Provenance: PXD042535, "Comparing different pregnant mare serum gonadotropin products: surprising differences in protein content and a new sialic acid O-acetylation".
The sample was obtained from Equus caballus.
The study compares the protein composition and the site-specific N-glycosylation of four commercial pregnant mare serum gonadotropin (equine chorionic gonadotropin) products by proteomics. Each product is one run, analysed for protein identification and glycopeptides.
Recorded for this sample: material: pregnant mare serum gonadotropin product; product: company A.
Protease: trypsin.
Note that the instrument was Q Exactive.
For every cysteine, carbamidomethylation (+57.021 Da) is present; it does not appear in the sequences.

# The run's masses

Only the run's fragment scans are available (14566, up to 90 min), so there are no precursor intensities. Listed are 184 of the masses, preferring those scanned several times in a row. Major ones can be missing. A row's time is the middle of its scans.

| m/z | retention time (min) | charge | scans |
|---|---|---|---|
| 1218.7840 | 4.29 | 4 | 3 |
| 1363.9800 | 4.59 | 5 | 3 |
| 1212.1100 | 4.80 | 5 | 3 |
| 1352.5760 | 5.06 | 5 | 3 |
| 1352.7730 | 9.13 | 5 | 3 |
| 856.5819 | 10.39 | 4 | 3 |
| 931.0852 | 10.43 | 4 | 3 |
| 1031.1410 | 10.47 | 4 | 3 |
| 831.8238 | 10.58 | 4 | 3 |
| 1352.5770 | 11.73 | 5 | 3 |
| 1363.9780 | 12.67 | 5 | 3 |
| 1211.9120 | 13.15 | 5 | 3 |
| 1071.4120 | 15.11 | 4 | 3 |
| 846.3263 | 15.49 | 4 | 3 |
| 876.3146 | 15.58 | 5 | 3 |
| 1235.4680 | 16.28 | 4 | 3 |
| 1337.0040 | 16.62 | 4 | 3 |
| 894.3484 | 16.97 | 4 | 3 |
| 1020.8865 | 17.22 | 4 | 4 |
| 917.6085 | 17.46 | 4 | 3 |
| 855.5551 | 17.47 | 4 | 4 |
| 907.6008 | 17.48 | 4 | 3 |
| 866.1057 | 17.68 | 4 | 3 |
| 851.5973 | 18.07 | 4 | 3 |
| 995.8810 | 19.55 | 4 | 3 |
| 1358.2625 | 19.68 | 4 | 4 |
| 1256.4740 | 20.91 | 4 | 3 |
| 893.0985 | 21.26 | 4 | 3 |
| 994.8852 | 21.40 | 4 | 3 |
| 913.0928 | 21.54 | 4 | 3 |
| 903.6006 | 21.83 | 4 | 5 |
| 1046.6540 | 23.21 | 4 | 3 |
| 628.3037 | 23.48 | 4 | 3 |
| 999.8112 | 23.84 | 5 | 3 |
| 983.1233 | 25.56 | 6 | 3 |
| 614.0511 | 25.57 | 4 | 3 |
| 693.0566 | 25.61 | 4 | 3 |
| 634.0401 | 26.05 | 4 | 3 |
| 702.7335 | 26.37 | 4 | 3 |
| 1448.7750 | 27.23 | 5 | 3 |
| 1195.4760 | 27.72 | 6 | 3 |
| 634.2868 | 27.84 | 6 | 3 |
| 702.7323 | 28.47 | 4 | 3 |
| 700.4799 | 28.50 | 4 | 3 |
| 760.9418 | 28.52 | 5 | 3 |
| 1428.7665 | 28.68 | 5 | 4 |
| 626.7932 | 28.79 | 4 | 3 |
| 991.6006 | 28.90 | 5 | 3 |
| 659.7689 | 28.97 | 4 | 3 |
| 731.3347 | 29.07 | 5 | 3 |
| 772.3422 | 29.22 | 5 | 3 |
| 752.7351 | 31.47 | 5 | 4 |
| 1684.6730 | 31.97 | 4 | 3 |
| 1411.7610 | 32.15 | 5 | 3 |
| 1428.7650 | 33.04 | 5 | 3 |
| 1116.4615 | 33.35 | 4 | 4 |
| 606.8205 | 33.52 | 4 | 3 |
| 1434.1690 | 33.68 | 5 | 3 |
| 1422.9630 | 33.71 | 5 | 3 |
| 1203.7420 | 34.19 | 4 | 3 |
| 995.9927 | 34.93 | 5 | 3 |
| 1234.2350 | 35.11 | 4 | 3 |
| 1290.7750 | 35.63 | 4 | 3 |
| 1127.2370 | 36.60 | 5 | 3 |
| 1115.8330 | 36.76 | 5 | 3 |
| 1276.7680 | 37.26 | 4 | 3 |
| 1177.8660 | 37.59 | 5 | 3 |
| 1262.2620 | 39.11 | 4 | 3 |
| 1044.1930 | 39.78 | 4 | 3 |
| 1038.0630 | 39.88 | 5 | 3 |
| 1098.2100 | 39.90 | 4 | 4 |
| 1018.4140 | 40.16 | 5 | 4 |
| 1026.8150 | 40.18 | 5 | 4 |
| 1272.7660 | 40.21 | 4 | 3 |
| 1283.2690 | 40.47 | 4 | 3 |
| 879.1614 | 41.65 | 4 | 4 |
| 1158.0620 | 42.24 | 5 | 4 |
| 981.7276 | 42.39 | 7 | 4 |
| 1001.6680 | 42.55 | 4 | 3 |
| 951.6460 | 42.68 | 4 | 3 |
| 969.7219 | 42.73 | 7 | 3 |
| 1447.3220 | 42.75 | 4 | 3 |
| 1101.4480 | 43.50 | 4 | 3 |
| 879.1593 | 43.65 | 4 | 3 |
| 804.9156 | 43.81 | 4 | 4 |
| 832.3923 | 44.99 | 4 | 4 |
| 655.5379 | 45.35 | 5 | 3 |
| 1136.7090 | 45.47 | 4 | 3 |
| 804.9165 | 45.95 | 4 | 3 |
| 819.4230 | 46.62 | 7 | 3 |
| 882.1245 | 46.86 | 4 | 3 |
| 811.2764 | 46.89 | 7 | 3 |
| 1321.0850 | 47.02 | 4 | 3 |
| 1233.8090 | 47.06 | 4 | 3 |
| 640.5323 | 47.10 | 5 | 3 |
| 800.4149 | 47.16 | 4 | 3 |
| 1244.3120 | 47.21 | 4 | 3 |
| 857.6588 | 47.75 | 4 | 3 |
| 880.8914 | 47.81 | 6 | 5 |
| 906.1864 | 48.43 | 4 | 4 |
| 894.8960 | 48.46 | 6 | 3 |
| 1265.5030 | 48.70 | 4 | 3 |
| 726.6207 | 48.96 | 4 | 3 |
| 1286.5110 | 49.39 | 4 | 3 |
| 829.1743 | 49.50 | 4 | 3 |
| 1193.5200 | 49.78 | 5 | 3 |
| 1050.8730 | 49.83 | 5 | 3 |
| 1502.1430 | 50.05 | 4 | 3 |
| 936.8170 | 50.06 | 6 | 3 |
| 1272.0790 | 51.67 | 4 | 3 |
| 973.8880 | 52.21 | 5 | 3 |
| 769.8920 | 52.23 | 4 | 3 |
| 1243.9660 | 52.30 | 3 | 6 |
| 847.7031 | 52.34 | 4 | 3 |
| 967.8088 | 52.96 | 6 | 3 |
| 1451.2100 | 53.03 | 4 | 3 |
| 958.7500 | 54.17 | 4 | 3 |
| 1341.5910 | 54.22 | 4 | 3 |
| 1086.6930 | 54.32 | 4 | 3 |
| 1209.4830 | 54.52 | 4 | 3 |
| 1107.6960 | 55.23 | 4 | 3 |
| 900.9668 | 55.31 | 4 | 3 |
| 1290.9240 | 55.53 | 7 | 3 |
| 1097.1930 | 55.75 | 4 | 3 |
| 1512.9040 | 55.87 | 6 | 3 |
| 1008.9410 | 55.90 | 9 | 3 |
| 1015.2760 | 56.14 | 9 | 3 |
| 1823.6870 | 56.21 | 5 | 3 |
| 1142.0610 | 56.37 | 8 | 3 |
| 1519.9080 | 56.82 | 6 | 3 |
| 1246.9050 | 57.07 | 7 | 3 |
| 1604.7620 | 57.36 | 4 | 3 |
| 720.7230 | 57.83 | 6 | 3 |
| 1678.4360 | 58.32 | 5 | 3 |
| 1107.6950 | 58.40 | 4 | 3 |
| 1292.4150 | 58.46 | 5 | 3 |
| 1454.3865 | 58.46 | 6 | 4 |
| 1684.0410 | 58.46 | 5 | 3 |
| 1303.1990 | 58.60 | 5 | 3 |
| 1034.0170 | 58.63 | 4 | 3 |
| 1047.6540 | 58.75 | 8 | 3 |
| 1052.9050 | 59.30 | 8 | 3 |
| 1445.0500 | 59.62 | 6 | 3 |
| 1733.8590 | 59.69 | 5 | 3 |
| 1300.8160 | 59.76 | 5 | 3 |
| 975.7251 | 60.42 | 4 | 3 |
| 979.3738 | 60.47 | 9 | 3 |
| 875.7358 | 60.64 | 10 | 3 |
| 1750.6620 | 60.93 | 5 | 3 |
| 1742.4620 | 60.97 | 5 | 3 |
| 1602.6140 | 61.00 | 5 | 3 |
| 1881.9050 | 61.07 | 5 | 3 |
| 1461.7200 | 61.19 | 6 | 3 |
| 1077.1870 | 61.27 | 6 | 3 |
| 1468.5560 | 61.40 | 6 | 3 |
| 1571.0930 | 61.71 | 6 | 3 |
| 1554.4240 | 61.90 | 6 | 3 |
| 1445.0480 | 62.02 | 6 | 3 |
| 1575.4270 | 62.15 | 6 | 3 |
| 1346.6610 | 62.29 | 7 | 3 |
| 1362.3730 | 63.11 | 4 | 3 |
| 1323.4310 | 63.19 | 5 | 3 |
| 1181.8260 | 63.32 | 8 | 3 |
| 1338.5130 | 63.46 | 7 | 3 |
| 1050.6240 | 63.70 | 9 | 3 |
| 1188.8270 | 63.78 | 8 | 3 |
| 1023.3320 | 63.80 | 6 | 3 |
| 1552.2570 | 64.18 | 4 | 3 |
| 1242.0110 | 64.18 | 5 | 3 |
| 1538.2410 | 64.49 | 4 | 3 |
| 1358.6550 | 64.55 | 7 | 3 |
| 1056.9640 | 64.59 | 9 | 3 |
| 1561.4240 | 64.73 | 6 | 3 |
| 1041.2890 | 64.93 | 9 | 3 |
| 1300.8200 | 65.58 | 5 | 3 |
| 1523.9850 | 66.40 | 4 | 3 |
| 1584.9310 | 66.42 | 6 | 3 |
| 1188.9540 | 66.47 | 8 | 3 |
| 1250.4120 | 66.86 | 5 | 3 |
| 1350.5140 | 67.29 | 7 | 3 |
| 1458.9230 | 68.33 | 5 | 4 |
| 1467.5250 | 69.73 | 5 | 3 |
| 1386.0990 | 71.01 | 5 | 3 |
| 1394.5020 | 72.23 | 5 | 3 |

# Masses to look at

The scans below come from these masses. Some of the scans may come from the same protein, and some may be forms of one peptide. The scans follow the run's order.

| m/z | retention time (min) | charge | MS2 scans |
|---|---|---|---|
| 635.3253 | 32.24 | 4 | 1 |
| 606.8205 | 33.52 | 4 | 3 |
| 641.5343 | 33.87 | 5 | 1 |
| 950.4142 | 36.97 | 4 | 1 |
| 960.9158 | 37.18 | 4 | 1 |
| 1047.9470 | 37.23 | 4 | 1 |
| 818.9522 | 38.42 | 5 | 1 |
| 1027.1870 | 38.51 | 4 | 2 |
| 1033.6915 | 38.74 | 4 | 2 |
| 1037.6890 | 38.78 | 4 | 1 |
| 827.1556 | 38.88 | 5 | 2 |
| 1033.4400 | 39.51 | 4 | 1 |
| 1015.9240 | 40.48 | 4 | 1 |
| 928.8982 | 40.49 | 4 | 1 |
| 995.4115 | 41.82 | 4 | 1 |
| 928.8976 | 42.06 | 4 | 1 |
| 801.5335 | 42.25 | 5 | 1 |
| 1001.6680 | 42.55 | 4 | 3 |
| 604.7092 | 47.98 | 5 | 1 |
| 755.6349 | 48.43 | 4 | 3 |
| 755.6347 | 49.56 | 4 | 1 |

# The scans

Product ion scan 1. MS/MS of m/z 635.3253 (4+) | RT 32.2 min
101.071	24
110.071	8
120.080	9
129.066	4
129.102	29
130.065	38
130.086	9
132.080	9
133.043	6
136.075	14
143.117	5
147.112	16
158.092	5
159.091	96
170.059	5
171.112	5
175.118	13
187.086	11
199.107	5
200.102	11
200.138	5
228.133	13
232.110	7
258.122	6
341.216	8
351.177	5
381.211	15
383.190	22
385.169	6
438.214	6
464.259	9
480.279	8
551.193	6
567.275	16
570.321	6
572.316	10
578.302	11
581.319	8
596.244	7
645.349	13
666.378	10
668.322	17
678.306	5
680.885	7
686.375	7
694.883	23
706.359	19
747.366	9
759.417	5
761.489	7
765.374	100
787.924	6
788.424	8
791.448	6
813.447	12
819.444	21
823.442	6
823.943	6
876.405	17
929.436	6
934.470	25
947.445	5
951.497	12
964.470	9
Marked peaks: no assignments
Possible sequences: not identified

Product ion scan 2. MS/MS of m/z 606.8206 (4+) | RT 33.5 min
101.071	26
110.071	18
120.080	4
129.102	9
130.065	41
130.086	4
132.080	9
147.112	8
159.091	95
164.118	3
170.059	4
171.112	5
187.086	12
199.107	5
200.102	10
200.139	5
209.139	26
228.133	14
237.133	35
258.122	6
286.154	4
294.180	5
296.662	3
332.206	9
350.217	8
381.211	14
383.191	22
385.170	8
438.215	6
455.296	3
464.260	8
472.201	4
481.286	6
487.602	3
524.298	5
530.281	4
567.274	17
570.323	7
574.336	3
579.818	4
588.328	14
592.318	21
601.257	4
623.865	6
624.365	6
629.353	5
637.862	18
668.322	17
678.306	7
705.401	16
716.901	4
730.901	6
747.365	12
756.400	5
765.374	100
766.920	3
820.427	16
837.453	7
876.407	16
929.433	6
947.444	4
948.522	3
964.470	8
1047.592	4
Marked peaks: 147.11 -> y1 +K; 294.18 -> y2 +F; 381.21 -> y3 +S; 567.27 -> y5 +GE; 668.32 -> y6 +T; 765.37 -> y7 +P; 383.19 -> y7^2; 964.47 -> y9 +AQ; 237.13 -> b2 +HV; 350.22 -> b3 +L; 464.26 -> b4 +N; 592.32 -> b5 +Q; 296.66 -> b5^2; 705.40 -> b6 +I; 820.43 -> b7 +D; 948.52 -> b8 +K; 1047.59 -> b9 +V; 524.30 -> b9^2; 588.33 -> b10^2 +Q; 637.86 -> b11^2 +V; 730.90 -> b12^2 +W; 487.60 -> b12^3; 129.10 -> y1-H2O; 130.09 -> y1-NH3; 747.37 -> y7-H2O; 876.41 -> y8-NH3; 438.22 -> y8-H2O^2; 947.44 -> y9-NH3; 332.21 -> b3-H2O; 579.82 -> b10-NH3^2; 629.35 -> b11-NH3^2; 209.14 -> a2; 171.11 -> int(PT-CO); 199.11 -> int(PT); 200.10 -> int(AQ); 200.14 -> int(LN-CO); 228.13 -> int(LN); 258.12 -> int(WA); 286.15 -> int(VW); 385.17 -> int(PTGE); 455.30 -> int(KVQV); 472.20 -> int(PTGES); 101.07 -> immonium Q; 110.07 -> immonium H; 120.08 -> immonium F; 159.09 -> immonium W
Possible sequences:
- HVLNQIDKVQVWAQPTGESFK | 0.99

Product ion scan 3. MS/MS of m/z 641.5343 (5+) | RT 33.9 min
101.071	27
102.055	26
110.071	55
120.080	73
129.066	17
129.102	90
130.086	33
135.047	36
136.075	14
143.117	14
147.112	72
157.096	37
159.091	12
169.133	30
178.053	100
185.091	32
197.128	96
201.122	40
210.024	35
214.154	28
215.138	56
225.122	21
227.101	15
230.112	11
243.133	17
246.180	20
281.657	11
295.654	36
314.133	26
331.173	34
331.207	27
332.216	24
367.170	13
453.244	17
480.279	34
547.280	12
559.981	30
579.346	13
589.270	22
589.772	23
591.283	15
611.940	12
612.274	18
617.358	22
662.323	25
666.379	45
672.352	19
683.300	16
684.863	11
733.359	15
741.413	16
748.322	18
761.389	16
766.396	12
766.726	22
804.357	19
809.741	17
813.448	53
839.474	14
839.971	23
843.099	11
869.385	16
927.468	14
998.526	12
Marked peaks: 147.11 -> y1 +K; 246.18 -> y2 +V; 197.13 -> y3^2 +F; 480.28 -> y4 +S; 579.35 -> y5 +V; 666.38 -> y6 +S; 813.45 -> y7 +F; 998.53 -> y9 +GQ; 684.86 -> y12^2 +KQN; 741.41 -> y13^2 +L; 617.36 -> y16^3 +VRL; 766.40 -> y20^3; 129.10 -> y1-H2O; 130.09 -> y1-NH3; 225.12 -> b2-NH3; 453.24 -> b4-H2O; 591.28 -> b5-NH3; 295.65 -> b5-H2O^2; 662.32 -> b6-NH3; 331.17 -> b6-H2O^2; 761.39 -> b7-NH3; 101.07 -> a1; 214.15 -> a2; 215.14 -> int(LT); 230.11 -> int(TQ); 367.17 -> int(TQH); 102.06 -> immonium E; 110.07 -> immonium H; 120.08 -> immonium F; 766.73 -> y20^3 13C
Possible sequences:
- QLTQHAVEGDCDVRLLKQNGQFSVSFVK | 0.90

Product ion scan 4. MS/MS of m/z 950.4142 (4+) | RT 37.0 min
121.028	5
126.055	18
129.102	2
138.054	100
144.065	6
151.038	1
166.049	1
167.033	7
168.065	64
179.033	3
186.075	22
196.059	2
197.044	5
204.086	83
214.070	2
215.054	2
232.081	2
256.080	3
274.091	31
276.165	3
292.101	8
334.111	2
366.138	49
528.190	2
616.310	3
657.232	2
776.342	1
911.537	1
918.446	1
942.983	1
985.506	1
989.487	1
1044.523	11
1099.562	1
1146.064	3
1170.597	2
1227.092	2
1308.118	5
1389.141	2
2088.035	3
Marked peaks: 276.17 -> y2 +TR; 616.31 -> b5; 776.34 -> b6 +C; 1099.56 -> b9 +PLL; 1170.60 -> b10 +A; 138.05 -> HexNAc fragment; 144.07 -> HexNAc fragment; 168.07 -> HexNAc-2H2O; 186.08 -> HexNAc-H2O; 204.09 -> HexNAc; 274.09 -> NeuAc-H2O; 292.10 -> NeuAc; 366.14 -> HexHexNAc; 528.19 -> Hex2HexNAc; 657.23 -> HexHexNAcNeuAc; 942.98 -> Y0^2; 1044.52 -> Y1^2; 1146.06 -> Y2^2; 1227.09 -> Y3^2; 1308.12 -> Y4^2; 1389.14 -> Y5^2; 2088.04 -> Y1
Possible sequences:
- KVCLDCPLLAPLN(+1913.68)DTR | 0.90

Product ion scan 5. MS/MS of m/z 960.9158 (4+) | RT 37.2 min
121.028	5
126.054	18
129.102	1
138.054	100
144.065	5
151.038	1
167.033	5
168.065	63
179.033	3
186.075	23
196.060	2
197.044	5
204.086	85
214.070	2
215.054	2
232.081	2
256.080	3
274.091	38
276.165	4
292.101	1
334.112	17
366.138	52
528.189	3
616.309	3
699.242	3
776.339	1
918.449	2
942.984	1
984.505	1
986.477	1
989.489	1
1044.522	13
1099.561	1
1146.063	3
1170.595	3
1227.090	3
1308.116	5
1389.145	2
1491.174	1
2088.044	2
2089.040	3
Marked peaks: 276.17 -> y2 +TR; 616.31 -> b5; 776.34 -> b6 +C; 986.48 -> b8 +PL; 1099.56 -> b9 +L; 1170.60 -> b10 +A; 138.05 -> HexNAc fragment; 144.07 -> HexNAc fragment; 168.07 -> HexNAc-2H2O; 186.08 -> HexNAc-H2O; 204.09 -> HexNAc; 274.09 -> NeuAc-H2O; 292.10 -> NeuAc; 366.14 -> HexHexNAc; 528.19 -> Hex2HexNAc; 942.98 -> Y0^2; 1044.52 -> Y1^2; 1146.06 -> Y2^2; 1227.09 -> Y3^2; 1308.12 -> Y4^2; 1389.15 -> Y5^2; 2088.04 -> Y1; 2089.04 -> Y1 13C
Possible sequences:
- KVCLDCPLLAPLNDTR plus an N-glycan near 1955 Da; its composition is open, taking the precursor as the M+1 isotope peak | 0.90

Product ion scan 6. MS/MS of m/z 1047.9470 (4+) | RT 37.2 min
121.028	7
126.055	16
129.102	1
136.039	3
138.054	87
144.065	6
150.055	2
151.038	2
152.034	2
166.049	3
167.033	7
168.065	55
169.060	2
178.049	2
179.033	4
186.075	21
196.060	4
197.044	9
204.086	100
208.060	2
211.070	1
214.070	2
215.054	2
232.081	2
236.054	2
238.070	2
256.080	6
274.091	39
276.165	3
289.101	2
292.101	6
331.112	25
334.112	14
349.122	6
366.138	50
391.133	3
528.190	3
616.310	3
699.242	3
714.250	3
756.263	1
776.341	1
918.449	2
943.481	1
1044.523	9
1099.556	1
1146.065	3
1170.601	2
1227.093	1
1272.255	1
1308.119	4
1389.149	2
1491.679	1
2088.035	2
Marked peaks: 276.17 -> y2 +TR; 616.31 -> b5; 776.34 -> b6 +C; 1099.56 -> b9 +PLL; 1170.60 -> b10 +A; 138.05 -> HexNAc fragment; 144.07 -> HexNAc fragment; 168.07 -> HexNAc-2H2O; 186.08 -> HexNAc-H2O; 204.09 -> HexNAc; 274.09 -> NeuAc-H2O; 292.10 -> NeuAc; 366.14 -> HexHexNAc; 528.19 -> Hex2HexNAc; 1044.52 -> Y1^2; 1146.07 -> Y2^2; 1227.09 -> Y3^2; 1308.12 -> Y4^2; 1389.15 -> Y5^2; 2088.04 -> Y1
Possible sequences:
- KVCLDCPLLAPLNDTR, glycosylated (about 2304 Da of glycan, composition uncertain) | 0.90

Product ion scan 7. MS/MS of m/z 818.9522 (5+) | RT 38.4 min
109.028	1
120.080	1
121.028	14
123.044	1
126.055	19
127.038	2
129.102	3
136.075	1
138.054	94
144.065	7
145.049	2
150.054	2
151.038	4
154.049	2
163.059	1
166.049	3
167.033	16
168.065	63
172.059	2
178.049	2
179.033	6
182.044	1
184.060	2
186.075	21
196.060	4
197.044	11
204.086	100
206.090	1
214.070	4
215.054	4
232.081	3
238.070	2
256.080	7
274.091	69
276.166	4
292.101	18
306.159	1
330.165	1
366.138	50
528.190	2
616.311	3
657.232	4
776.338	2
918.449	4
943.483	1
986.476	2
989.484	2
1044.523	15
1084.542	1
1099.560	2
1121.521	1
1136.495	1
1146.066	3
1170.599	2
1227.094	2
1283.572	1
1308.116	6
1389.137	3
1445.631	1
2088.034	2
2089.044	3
Marked peaks: 276.17 -> y2 +TR; 616.31 -> b5; 776.34 -> b6 +C; 986.48 -> b8 +PL; 1099.56 -> b9 +L; 1170.60 -> b10 +A; 138.05 -> HexNAc fragment; 144.07 -> HexNAc fragment; 168.07 -> HexNAc-2H2O; 186.08 -> HexNAc-H2O; 204.09 -> HexNAc; 274.09 -> NeuAc-H2O; 292.10 -> NeuAc; 366.14 -> HexHexNAc; 528.19 -> Hex2HexNAc; 657.23 -> HexHexNAcNeuAc; 1044.52 -> Y1^2; 1146.07 -> Y2^2; 1227.09 -> Y3^2; 1308.12 -> Y4^2; 1389.14 -> Y5^2; 2088.03 -> Y1; 2089.04 -> Y1 13C
Possible sequences:
- KVCLDCPLLAPLN(+2204.77)DTR as its M+1 isotope | 0.90

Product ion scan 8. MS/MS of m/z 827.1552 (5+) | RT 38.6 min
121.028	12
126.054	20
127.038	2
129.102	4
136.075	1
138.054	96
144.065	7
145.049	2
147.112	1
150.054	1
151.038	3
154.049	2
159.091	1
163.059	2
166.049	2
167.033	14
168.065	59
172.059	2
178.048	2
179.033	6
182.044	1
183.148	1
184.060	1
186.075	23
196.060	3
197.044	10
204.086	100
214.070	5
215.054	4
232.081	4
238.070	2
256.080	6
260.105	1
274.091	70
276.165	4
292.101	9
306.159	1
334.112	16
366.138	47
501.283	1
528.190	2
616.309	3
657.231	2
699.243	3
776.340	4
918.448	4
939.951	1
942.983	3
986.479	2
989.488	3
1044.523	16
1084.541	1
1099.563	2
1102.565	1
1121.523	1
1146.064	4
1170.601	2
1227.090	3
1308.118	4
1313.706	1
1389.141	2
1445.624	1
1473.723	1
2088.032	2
Marked peaks: 276.17 -> y2 +TR; 501.28 -> b4; 616.31 -> b5 +D; 776.34 -> b6 +C; 986.48 -> b8 +PL; 1099.56 -> b9 +L; 1170.60 -> b10 +A; 138.05 -> HexNAc fragment; 144.07 -> HexNAc fragment; 168.07 -> HexNAc-2H2O; 186.08 -> HexNAc-H2O; 204.09 -> HexNAc; 274.09 -> NeuAc-H2O; 292.10 -> NeuAc; 366.14 -> HexHexNAc; 528.19 -> Hex2HexNAc; 657.23 -> HexHexNAcNeuAc; 942.98 -> Y0^2; 1044.52 -> Y1^2; 1146.06 -> Y2^2; 1227.09 -> Y3^2; 1308.12 -> Y4^2; 1389.14 -> Y5^2; 2088.03 -> Y1; 260.11 -> int(VC)
Possible sequences:
- KVCLDCPLLAPLN(+2245.80)DTR as its M+1 isotope | 0.90

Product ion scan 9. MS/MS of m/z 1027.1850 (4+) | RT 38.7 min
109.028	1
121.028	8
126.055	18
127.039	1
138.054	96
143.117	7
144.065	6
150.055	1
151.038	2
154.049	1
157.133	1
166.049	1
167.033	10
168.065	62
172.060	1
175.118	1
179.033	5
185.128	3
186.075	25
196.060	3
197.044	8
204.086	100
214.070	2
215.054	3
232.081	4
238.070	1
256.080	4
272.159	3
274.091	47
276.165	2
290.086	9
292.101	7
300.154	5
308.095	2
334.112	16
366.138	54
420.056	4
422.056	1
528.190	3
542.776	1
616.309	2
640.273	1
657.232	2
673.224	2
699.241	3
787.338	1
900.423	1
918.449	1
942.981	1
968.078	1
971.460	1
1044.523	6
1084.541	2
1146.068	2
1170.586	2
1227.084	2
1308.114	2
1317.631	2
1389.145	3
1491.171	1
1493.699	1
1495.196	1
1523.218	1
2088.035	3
Marked peaks: 175.12 -> y1 +R; 276.17 -> y2 +T; 616.31 -> b5; 1170.59 -> b10; 138.05 -> HexNAc fragment; 144.07 -> HexNAc fragment; 168.07 -> HexNAc-2H2O; 186.08 -> HexNAc-H2O; 204.09 -> HexNAc; 274.09 -> NeuAc-H2O; 290.09 -> NeuGc-H2O; 292.10 -> NeuAc; 308.10 -> NeuGc; 366.14 -> HexHexNAc; 528.19 -> Hex2HexNAc; 657.23 -> HexHexNAcNeuAc; 942.98 -> Y0^2; 1044.52 -> Y1^2; 1146.07 -> Y2^2; 1227.08 -> Y3^2; 1308.11 -> Y4^2; 1389.15 -> Y5^2; 2088.04 -> Y1; 157.13 -> int(LA-CO); 185.13 -> int(LA)
Possible sequences:
- KVCLDCPLLAPLN(+2220.77)DTR | 0.90

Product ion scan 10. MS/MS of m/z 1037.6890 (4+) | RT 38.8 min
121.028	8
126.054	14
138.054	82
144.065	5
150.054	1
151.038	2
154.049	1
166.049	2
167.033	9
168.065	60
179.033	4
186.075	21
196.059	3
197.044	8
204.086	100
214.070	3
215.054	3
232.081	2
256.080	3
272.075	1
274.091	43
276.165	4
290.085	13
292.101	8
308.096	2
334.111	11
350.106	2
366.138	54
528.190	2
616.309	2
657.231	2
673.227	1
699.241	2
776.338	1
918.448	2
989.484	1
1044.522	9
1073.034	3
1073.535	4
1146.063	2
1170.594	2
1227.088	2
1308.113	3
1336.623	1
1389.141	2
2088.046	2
Marked peaks: 276.17 -> y2 +TR; 616.31 -> b5; 776.34 -> b6 +C; 1170.59 -> b10; 138.05 -> HexNAc fragment; 144.07 -> HexNAc fragment; 168.07 -> HexNAc-2H2O; 186.08 -> HexNAc-H2O; 204.09 -> HexNAc; 274.09 -> NeuAc-H2O; 290.09 -> NeuGc-H2O; 292.10 -> NeuAc; 308.10 -> NeuGc; 366.14 -> HexHexNAc; 528.19 -> Hex2HexNAc; 657.23 -> HexHexNAcNeuAc; 1044.52 -> Y1^2; 1146.06 -> Y2^2; 1227.09 -> Y3^2; 1308.11 -> Y4^2; 1389.14 -> Y5^2; 2088.05 -> Y1
Possible sequences:
- KVCLDCPLLAPLNDTR carrying about 2262 Da of N-glycan of unsettled composition, taking the precursor as the M+1 isotope peak | 0.90

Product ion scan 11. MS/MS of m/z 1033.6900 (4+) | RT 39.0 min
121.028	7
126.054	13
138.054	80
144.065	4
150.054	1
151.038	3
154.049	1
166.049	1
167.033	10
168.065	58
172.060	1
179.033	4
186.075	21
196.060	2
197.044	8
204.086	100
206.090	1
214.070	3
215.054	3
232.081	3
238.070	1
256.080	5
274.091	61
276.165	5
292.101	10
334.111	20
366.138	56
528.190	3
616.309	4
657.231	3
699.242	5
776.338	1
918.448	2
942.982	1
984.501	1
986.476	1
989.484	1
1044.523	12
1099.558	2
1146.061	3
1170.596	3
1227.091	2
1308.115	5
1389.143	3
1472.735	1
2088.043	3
Marked peaks: 276.17 -> y2 +TR; 616.31 -> b5; 776.34 -> b6 +C; 986.48 -> b8 +PL; 1099.56 -> b9 +L; 1170.60 -> b10 +A; 138.05 -> HexNAc fragment; 144.07 -> HexNAc fragment; 168.07 -> HexNAc-2H2O; 186.08 -> HexNAc-H2O; 204.09 -> HexNAc; 274.09 -> NeuAc-H2O; 292.10 -> NeuAc; 366.14 -> HexHexNAc; 528.19 -> Hex2HexNAc; 657.23 -> HexHexNAcNeuAc; 942.98 -> Y0^2; 1044.52 -> Y1^2; 1146.06 -> Y2^2; 1227.09 -> Y3^2; 1308.12 -> Y4^2; 1389.14 -> Y5^2; 2088.04 -> Y1
Possible sequences:
- KVCLDCPLLAPLNDTR with an N-glycan of about 2246 Da, composition not settled, taking the precursor as the M+1 isotope peak | 0.90

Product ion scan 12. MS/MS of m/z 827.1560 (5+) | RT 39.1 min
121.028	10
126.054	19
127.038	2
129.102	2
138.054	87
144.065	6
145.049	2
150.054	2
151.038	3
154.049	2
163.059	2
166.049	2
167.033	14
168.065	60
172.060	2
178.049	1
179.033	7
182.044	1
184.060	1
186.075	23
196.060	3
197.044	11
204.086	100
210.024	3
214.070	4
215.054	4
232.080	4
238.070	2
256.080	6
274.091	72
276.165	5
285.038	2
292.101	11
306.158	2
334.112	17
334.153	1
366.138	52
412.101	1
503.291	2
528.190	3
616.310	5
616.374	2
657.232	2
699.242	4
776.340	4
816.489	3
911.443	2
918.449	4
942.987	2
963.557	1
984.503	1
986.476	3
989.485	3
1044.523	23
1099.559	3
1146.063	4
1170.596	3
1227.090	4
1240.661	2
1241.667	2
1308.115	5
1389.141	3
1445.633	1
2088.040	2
Marked peaks: 276.17 -> y2 +TR; 616.31 -> b5; 776.34 -> b6 +C; 986.48 -> b8 +PL; 1099.56 -> b9 +L; 1170.60 -> b10 +A; 138.05 -> HexNAc fragment; 144.07 -> HexNAc fragment; 168.07 -> HexNAc-2H2O; 186.08 -> HexNAc-H2O; 204.09 -> HexNAc; 274.09 -> NeuAc-H2O; 292.10 -> NeuAc; 366.14 -> HexHexNAc; 528.19 -> Hex2HexNAc; 657.23 -> HexHexNAcNeuAc; 942.99 -> Y0^2; 1044.52 -> Y1^2; 1146.06 -> Y2^2; 1227.09 -> Y3^2; 1308.12 -> Y4^2; 1389.14 -> Y5^2; 2088.04 -> Y1
Possible sequences:
- KVCLDCPLLAPLN(+2245.80)DTR as its M+1 isotope | 0.90

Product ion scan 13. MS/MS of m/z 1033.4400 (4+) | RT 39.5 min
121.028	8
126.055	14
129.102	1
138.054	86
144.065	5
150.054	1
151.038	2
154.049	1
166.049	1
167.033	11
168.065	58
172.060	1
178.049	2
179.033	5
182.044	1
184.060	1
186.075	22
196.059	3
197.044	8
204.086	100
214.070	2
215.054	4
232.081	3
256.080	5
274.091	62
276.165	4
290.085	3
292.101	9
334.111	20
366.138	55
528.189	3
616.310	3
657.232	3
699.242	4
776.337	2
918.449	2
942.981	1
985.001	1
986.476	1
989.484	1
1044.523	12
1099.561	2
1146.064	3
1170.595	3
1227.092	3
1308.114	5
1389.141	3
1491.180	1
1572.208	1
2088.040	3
Marked peaks: 276.17 -> y2 +TR; 616.31 -> b5; 776.34 -> b6 +C; 986.48 -> b8 +PL; 1099.56 -> b9 +L; 1170.60 -> b10 +A; 138.05 -> HexNAc fragment; 144.07 -> HexNAc fragment; 168.07 -> HexNAc-2H2O; 186.08 -> HexNAc-H2O; 204.09 -> HexNAc; 274.09 -> NeuAc-H2O; 292.10 -> NeuAc; 366.14 -> HexHexNAc; 528.19 -> Hex2HexNAc; 657.23 -> HexHexNAcNeuAc; 942.98 -> Y0^2; 1044.52 -> Y1^2; 1146.06 -> Y2^2; 1227.09 -> Y3^2; 1308.11 -> Y4^2; 1389.14 -> Y5^2; 2088.04 -> Y1
Possible sequences:
- KVCLDCPLLAPLN(+2245.80)DTR | 0.90

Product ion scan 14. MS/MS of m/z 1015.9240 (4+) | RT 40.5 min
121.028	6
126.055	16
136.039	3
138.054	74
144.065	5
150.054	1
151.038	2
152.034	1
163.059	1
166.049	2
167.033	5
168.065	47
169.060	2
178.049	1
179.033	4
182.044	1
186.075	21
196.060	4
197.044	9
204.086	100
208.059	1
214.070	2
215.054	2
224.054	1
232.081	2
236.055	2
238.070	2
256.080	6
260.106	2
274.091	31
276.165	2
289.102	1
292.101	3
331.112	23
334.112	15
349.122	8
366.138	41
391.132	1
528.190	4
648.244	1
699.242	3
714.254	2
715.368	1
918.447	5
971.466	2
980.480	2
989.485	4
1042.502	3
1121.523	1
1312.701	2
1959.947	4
Marked peaks: no assignments
Possible sequences: not identified

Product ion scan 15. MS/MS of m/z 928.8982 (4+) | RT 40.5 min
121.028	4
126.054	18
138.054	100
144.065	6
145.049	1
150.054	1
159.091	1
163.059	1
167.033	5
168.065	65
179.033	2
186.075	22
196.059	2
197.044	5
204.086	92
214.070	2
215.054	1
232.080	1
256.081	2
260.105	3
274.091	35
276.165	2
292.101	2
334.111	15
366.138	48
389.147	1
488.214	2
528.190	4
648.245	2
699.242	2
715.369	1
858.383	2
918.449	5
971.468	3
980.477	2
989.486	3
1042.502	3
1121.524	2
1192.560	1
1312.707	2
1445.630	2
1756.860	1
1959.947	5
Marked peaks: 276.17 -> y2 +TR; 715.37 -> y6; 260.11 -> b2 +VC; 488.21 -> b4 +LD; 648.25 -> b5 +C; 858.38 -> b7 +PL; 971.47 -> b8 +L; 1042.50 -> b9 +A; 138.05 -> HexNAc fragment; 144.07 -> HexNAc fragment; 168.07 -> HexNAc-2H2O; 186.08 -> HexNAc-H2O; 204.09 -> HexNAc; 274.09 -> NeuAc-H2O; 292.10 -> NeuAc; 366.14 -> HexHexNAc; 528.19 -> Hex2HexNAc; 980.48 -> Y1^2; 1756.86 -> Y0; 1959.95 -> Y1; 389.15 -> int(CLD)
Possible sequences:
- VCLDCPLLAPLN(+1954.70)DTR as its M+1 isotope | 0.90

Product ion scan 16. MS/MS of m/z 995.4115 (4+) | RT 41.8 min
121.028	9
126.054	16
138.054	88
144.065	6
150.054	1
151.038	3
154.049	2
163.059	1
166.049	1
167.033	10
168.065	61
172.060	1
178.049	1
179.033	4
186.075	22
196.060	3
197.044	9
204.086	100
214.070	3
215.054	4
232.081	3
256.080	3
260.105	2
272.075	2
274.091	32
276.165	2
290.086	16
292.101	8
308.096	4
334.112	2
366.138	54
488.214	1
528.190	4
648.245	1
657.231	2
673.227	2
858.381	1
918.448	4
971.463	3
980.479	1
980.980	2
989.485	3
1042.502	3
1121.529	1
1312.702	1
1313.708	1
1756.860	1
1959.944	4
Marked peaks: 276.17 -> y2 +TR; 260.11 -> b2 +VC; 488.21 -> b4 +LD; 648.25 -> b5 +C; 858.38 -> b7 +PL; 971.46 -> b8 +L; 1042.50 -> b9 +A; 138.05 -> HexNAc fragment; 144.07 -> HexNAc fragment; 168.07 -> HexNAc-2H2O; 186.08 -> HexNAc-H2O; 204.09 -> HexNAc; 274.09 -> NeuAc-H2O; 290.09 -> NeuGc-H2O; 292.10 -> NeuAc; 308.10 -> NeuGc; 366.14 -> HexHexNAc; 528.19 -> Hex2HexNAc; 657.23 -> HexHexNAcNeuAc; 980.48 -> Y1^2; 1756.86 -> Y0; 1959.94 -> Y1; 980.98 -> Y1^2 13C
Possible sequences:
- VCLDCPLLAPLN(+2220.77)DTR as its M+1 isotope | 0.90

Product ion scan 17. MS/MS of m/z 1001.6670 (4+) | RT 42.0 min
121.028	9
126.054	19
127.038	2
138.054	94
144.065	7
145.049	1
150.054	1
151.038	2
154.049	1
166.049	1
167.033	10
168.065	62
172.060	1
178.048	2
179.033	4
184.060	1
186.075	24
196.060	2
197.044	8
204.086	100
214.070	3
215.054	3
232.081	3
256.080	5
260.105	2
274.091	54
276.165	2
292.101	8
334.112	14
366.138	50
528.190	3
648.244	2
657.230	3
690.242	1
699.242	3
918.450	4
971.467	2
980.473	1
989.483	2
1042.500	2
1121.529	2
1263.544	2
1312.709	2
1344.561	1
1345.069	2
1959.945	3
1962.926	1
Marked peaks: no assignments
Possible sequences: none found

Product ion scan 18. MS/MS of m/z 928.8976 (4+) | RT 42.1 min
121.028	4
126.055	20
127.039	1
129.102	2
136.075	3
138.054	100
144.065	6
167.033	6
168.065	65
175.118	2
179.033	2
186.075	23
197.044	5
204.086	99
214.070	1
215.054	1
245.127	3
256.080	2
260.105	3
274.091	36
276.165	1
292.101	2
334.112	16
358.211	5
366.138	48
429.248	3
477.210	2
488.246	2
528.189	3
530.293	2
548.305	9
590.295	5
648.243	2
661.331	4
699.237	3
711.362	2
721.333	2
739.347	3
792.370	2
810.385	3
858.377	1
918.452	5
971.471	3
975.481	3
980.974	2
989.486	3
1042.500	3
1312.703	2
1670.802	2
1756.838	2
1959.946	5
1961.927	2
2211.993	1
Marked peaks: 175.12 -> y1 +R; 276.17 -> y2 +T; 260.11 -> b2 +VC; 648.24 -> b5 +LDC; 858.38 -> b7 +PL; 971.47 -> b8 +L; 1042.50 -> b9 +A; 138.05 -> HexNAc fragment; 144.07 -> HexNAc fragment; 168.07 -> HexNAc-2H2O; 186.08 -> HexNAc-H2O; 204.09 -> HexNAc; 274.09 -> NeuAc-H2O; 292.10 -> NeuAc; 366.14 -> HexHexNAc; 528.19 -> Hex2HexNAc; 1756.84 -> Y0; 1959.95 -> Y1
Possible sequences:
- VCLDCPLLAPLN(+1954.70)DTR as its M+1 isotope | 0.90

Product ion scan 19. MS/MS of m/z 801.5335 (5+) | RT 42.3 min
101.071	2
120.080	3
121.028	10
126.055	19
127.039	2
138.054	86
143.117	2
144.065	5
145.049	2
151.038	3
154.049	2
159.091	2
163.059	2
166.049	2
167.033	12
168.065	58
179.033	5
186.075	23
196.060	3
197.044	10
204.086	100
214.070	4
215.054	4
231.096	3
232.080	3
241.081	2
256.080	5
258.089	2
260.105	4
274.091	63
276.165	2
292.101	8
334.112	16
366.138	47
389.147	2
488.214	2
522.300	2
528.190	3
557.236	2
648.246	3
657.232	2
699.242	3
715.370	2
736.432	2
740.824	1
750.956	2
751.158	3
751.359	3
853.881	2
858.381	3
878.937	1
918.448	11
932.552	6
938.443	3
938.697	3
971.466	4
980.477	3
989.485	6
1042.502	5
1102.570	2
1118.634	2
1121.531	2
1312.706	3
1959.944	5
Marked peaks: 276.17 -> y2 +TR; 715.37 -> y6; 260.11 -> b2 +VC; 488.21 -> b4 +LD; 648.25 -> b5 +C; 858.38 -> b7 +PL; 971.47 -> b8 +L; 1042.50 -> b9 +A; 138.05 -> HexNAc fragment; 144.07 -> HexNAc fragment; 168.07 -> HexNAc-2H2O; 186.08 -> HexNAc-H2O; 204.09 -> HexNAc; 274.09 -> NeuAc-H2O; 292.10 -> NeuAc; 366.14 -> HexHexNAc; 528.19 -> Hex2HexNAc; 657.23 -> HexHexNAcNeuAc; 878.94 -> Y0^2; 980.48 -> Y1^2; 1959.94 -> Y1; 258.09 -> int(CP); 389.15 -> int(CLD)
Possible sequences:
- VCLDCPLLAPLNDTR carrying about 2246 Da of N-glycan of unsettled composition, taking the precursor as the M+1 isotope peak | 0.90

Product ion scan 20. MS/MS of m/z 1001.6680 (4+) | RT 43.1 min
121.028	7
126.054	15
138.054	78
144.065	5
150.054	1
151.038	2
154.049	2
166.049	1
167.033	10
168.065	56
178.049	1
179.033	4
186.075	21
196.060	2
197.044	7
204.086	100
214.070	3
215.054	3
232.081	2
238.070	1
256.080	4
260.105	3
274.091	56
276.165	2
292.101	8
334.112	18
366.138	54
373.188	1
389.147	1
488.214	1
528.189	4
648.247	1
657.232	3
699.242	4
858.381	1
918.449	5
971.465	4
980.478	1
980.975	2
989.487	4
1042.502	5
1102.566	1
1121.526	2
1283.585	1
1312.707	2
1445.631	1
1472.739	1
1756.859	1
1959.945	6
Marked peaks: 276.17 -> y2 +TR; 260.11 -> b2 +VC; 373.19 -> b3 +L; 488.21 -> b4 +D; 648.25 -> b5 +C; 858.38 -> b7 +PL; 971.47 -> b8 +L; 1042.50 -> b9 +A; 138.05 -> HexNAc fragment; 144.07 -> HexNAc fragment; 168.07 -> HexNAc-2H2O; 186.08 -> HexNAc-H2O; 204.09 -> HexNAc; 274.09 -> NeuAc-H2O; 292.10 -> NeuAc; 366.14 -> HexHexNAc; 528.19 -> Hex2HexNAc; 657.23 -> HexHexNAcNeuAc; 980.48 -> Y1^2; 1756.86 -> Y0; 1959.95 -> Y1; 389.15 -> int(CLD); 980.98 -> Y1^2 13C
Possible sequences:
- VCLDCPLLAPLN(+2245.80)DTR as its M+1 isotope | 0.90

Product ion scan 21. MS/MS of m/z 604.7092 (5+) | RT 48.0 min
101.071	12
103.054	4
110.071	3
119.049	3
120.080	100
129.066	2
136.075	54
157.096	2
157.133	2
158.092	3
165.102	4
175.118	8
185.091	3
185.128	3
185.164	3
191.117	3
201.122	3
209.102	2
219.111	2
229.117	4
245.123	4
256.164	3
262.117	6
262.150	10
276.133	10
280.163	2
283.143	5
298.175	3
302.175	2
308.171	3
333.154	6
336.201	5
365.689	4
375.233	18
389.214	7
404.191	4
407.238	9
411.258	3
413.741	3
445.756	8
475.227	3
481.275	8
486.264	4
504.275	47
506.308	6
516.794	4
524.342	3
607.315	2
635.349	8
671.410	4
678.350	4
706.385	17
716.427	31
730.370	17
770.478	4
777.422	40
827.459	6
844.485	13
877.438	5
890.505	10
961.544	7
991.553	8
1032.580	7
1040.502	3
Marked peaks: 175.12 -> y1 +R; 262.15 -> y2 +S; 375.23 -> y3 +I; 504.28 -> y4 +E; 302.18 -> y5^2 +V; 716.43 -> y6 +L; 844.49 -> y7 +Q; 991.55 -> y8 +F; 336.20 -> b3 +VVH; 407.24 -> b4 +A; 506.31 -> b5 +V; 635.35 -> b6 +E; 706.39 -> b7 +A; 777.42 -> b8 +A; 389.21 -> b8^2; 890.51 -> b9 +L; 445.76 -> b9^2; 961.54 -> b10 +A; 481.28 -> b10^2; 1032.58 -> b11 +A; 516.79 -> b11^2; 158.09 -> y1-NH3; 245.12 -> y2-NH3; 486.26 -> y4-H2O; 827.46 -> y7-NH3; 413.74 -> y7-H2O^2; 157.13 -> int(AL-CO); 185.13 -> int(AL); 191.12 -> int(AF-CO); 201.12 -> int(IS); 209.10 -> int(HA); 219.11 -> int(AF); 229.12 -> int(VE); 256.16 -> int(AAL); 262.12 -> int(FN); 276.13 -> int(FQ); 308.17 -> int(VHA); 333.15 -> int(AFN); 404.19 -> int(AAFN); 101.07 -> immonium Q; 110.07 -> immonium H; 120.08 -> immonium F; 136.08 -> immonium Y
Possible sequences:
- VVHAVEAALAAFNAQNN(+0.98)GSYFQLVEISR | 0.55
- VVHAVEAALAAFN(+0.98)AQNNGSYFQLVEISR | 0.15
- VVHAVEAALAAFNAQN(+0.98)NGSYFQLVEISR | 0.15
- none of these | 0.15

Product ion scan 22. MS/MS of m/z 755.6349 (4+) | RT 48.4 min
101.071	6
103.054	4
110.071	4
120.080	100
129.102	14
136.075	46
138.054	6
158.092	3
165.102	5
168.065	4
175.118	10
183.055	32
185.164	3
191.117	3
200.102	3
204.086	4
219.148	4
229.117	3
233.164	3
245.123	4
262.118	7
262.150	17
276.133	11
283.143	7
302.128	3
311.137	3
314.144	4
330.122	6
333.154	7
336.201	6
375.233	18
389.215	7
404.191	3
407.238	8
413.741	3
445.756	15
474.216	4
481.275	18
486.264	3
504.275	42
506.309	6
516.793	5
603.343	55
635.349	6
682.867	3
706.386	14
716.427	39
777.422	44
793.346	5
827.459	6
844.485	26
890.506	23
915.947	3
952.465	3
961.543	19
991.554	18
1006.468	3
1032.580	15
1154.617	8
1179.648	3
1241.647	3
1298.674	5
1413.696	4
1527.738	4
Marked peaks: 175.12 -> y1 +R; 262.15 -> y2 +S; 375.23 -> y3 +I; 504.28 -> y4 +E; 603.34 -> y5 +V; 716.43 -> y6 +L; 844.49 -> y7 +Q; 991.55 -> y8 +F; 1154.62 -> y9 +Y; 1241.65 -> y10 +S; 1298.67 -> y11 +G; 1413.70 -> y12 +N(+0.98); 1527.74 -> y13 +N; 336.20 -> b3 +VVH; 407.24 -> b4 +A; 506.31 -> b5 +V; 635.35 -> b6 +E; 706.39 -> b7 +A; 777.42 -> b8 +A; 389.22 -> b8^2; 890.51 -> b9 +L; 445.76 -> b9^2; 961.54 -> b10 +A; 481.28 -> b10^2; 1032.58 -> b11 +A; 516.79 -> b11^2; 1179.65 -> b12 +F; 682.87 -> b14^2 +NA; 158.09 -> y1-NH3; 245.12 -> y2-NH3; 486.26 -> y4-H2O; 827.46 -> y7-NH3; 413.74 -> y7-H2O^2; 1006.47 -> b20-NH3^2; 200.10 -> int(AQ); 229.12 -> int(VE); 262.12 -> int(FN); 276.13 -> int(FQ); 283.14 -> int(YF-CO); 311.14 -> int(YF); 314.14 -> int(NAQ); 333.15 -> int(AFN); 404.19 -> int(AAFN); 101.07 -> immonium Q; 110.07 -> immonium H; 120.08 -> immonium F; 136.08 -> immonium Y
Possible sequences:
- VVHAVEAALAAFNAQNN(+0.98)GSYFQLVEISR | 0.85
- none of these | 0.15

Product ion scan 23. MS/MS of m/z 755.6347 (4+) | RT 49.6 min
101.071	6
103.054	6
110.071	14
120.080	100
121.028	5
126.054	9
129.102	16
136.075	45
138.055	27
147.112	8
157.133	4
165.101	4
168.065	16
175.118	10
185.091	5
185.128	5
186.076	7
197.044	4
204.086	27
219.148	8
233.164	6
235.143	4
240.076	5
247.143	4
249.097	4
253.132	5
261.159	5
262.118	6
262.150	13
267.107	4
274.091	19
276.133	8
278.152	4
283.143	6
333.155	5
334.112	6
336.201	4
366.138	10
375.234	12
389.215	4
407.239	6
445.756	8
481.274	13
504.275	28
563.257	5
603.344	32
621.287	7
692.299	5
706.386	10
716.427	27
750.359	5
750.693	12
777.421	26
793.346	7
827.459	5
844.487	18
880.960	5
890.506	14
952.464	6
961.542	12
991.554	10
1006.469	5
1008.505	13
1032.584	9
Same precursor as scan 22. Recurring here: that scan's y1, y2, y3, y4, y5, y6, y7 and y8.
Marked peaks: 175.12 -> y1 +R; 262.15 -> y2 +S; 375.23 -> y3 +I; 504.28 -> y4 +E; 603.34 -> y5 +V; 716.43 -> y6 +L; 844.49 -> y7 +Q; 991.55 -> y8 +F; 336.20 -> b3 +VVH; 407.24 -> b4 +A; 706.39 -> b7 +VEA; 777.42 -> b8 +A; 389.22 -> b8^2; 890.51 -> b9 +L; 445.76 -> b9^2; 961.54 -> b10 +A; 481.27 -> b10^2; 1032.58 -> b11 +A; 827.46 -> y7-NH3; 1006.47 -> b20-NH3^2; 157.13 -> int(AL-CO); 185.13 -> int(AL); 262.12 -> int(FN); 276.13 -> int(FQ); 333.16 -> int(AFN); 101.07 -> immonium Q; 110.07 -> immonium H; 120.08 -> immonium F; 136.08 -> immonium Y
Possible sequences:
- VVHAVEAALAAFNAQNN(+0.98)GSYFQLVEISR | 0.60
- VVHAVEAALAAFN(+0.98)AQNNGSYFQLVEISR | 0.15
- VVHAVEAALAAFNAQN(+0.98)NGSYFQLVEISR | 0.10
- none of these | 0.15

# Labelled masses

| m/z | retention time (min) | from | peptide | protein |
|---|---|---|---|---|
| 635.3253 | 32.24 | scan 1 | unassigned | - |
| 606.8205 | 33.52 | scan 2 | HVLNQIDKVQVWAQPTGESFK | AHSG |
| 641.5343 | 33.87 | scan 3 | QLTQHAVEGDCDVRLLKQNGQFSVSFVK | AHSG |
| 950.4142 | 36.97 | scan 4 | KVCLDCPLLAPLN(+1913.68)DTR | AHSG |
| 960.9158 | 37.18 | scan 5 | KVCLDCPLLAPLNDTR plus an N-glycan near 1955 Da; its composition is open, taking the precursor as the M+1 isotope peak | AHSG |
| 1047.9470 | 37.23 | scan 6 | KVCLDCPLLAPLNDTR carrying about 2304 Da of N-glycan of unsettled composition | AHSG |
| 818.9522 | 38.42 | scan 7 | KVCLDCPLLAPLN(+2204.77)DTR as its M+1 isotope | AHSG |
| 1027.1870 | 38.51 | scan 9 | KVCLDCPLLAPLN(+2220.77)DTR | AHSG |
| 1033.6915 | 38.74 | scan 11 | KVCLDCPLLAPLNDTR, glycosylated (about 2246 Da of glycan, composition uncertain), taking the precursor as the M+1 isotope peak | AHSG |
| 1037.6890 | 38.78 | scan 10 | KVCLDCPLLAPLNDTR, glycosylated (about 2262 Da of glycan, composition uncertain), taking the precursor as the M+1 isotope peak | AHSG |
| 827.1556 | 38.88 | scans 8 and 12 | KVCLDCPLLAPLN(+2245.80)DTR as its M+1 isotope | AHSG |
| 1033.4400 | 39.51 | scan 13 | KVCLDCPLLAPLN(+2245.80)DTR | AHSG |
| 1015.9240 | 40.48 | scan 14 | unassigned | - |
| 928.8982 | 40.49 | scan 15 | VCLDCPLLAPLN(+1954.70)DTR as its M+1 isotope | AHSG |
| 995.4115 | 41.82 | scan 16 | VCLDCPLLAPLN(+2220.77)DTR as its M+1 isotope | AHSG |
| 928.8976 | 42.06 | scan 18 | VCLDCPLLAPLN(+1954.70)DTR as its M+1 isotope | AHSG |
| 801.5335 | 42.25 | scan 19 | VCLDCPLLAPLNDTR plus an N-glycan near 2246 Da; its composition is open, taking the precursor as the M+1 isotope peak | AHSG |
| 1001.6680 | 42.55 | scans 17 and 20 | VCLDCPLLAPLN(+2245.80)DTR as its M+1 isotope | AHSG |
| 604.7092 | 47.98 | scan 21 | VVHAVEAALAAFNAQNN(+0.98)GSYFQLVEISR (uncertain) | AHSG |
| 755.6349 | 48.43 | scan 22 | VVHAVEAALAAFNAQNN(+0.98)GSYFQLVEISR | AHSG |
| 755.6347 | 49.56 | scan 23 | VVHAVEAALAAFNAQNN(+0.98)GSYFQLVEISR (uncertain) | AHSG |

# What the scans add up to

- Scans 2, 3, 4, 5, 6, 7, 8, 9, 10, 11, 12, 13, 15, 16, 18, 19, 20, 21, 22 and 23: 5 peptides of Alpha-2-HS-glycoprotein (AHSG, A0A5F5Q0V8). These scans cover residues 58-78, 103-130 and 143-186 of its 363 residues.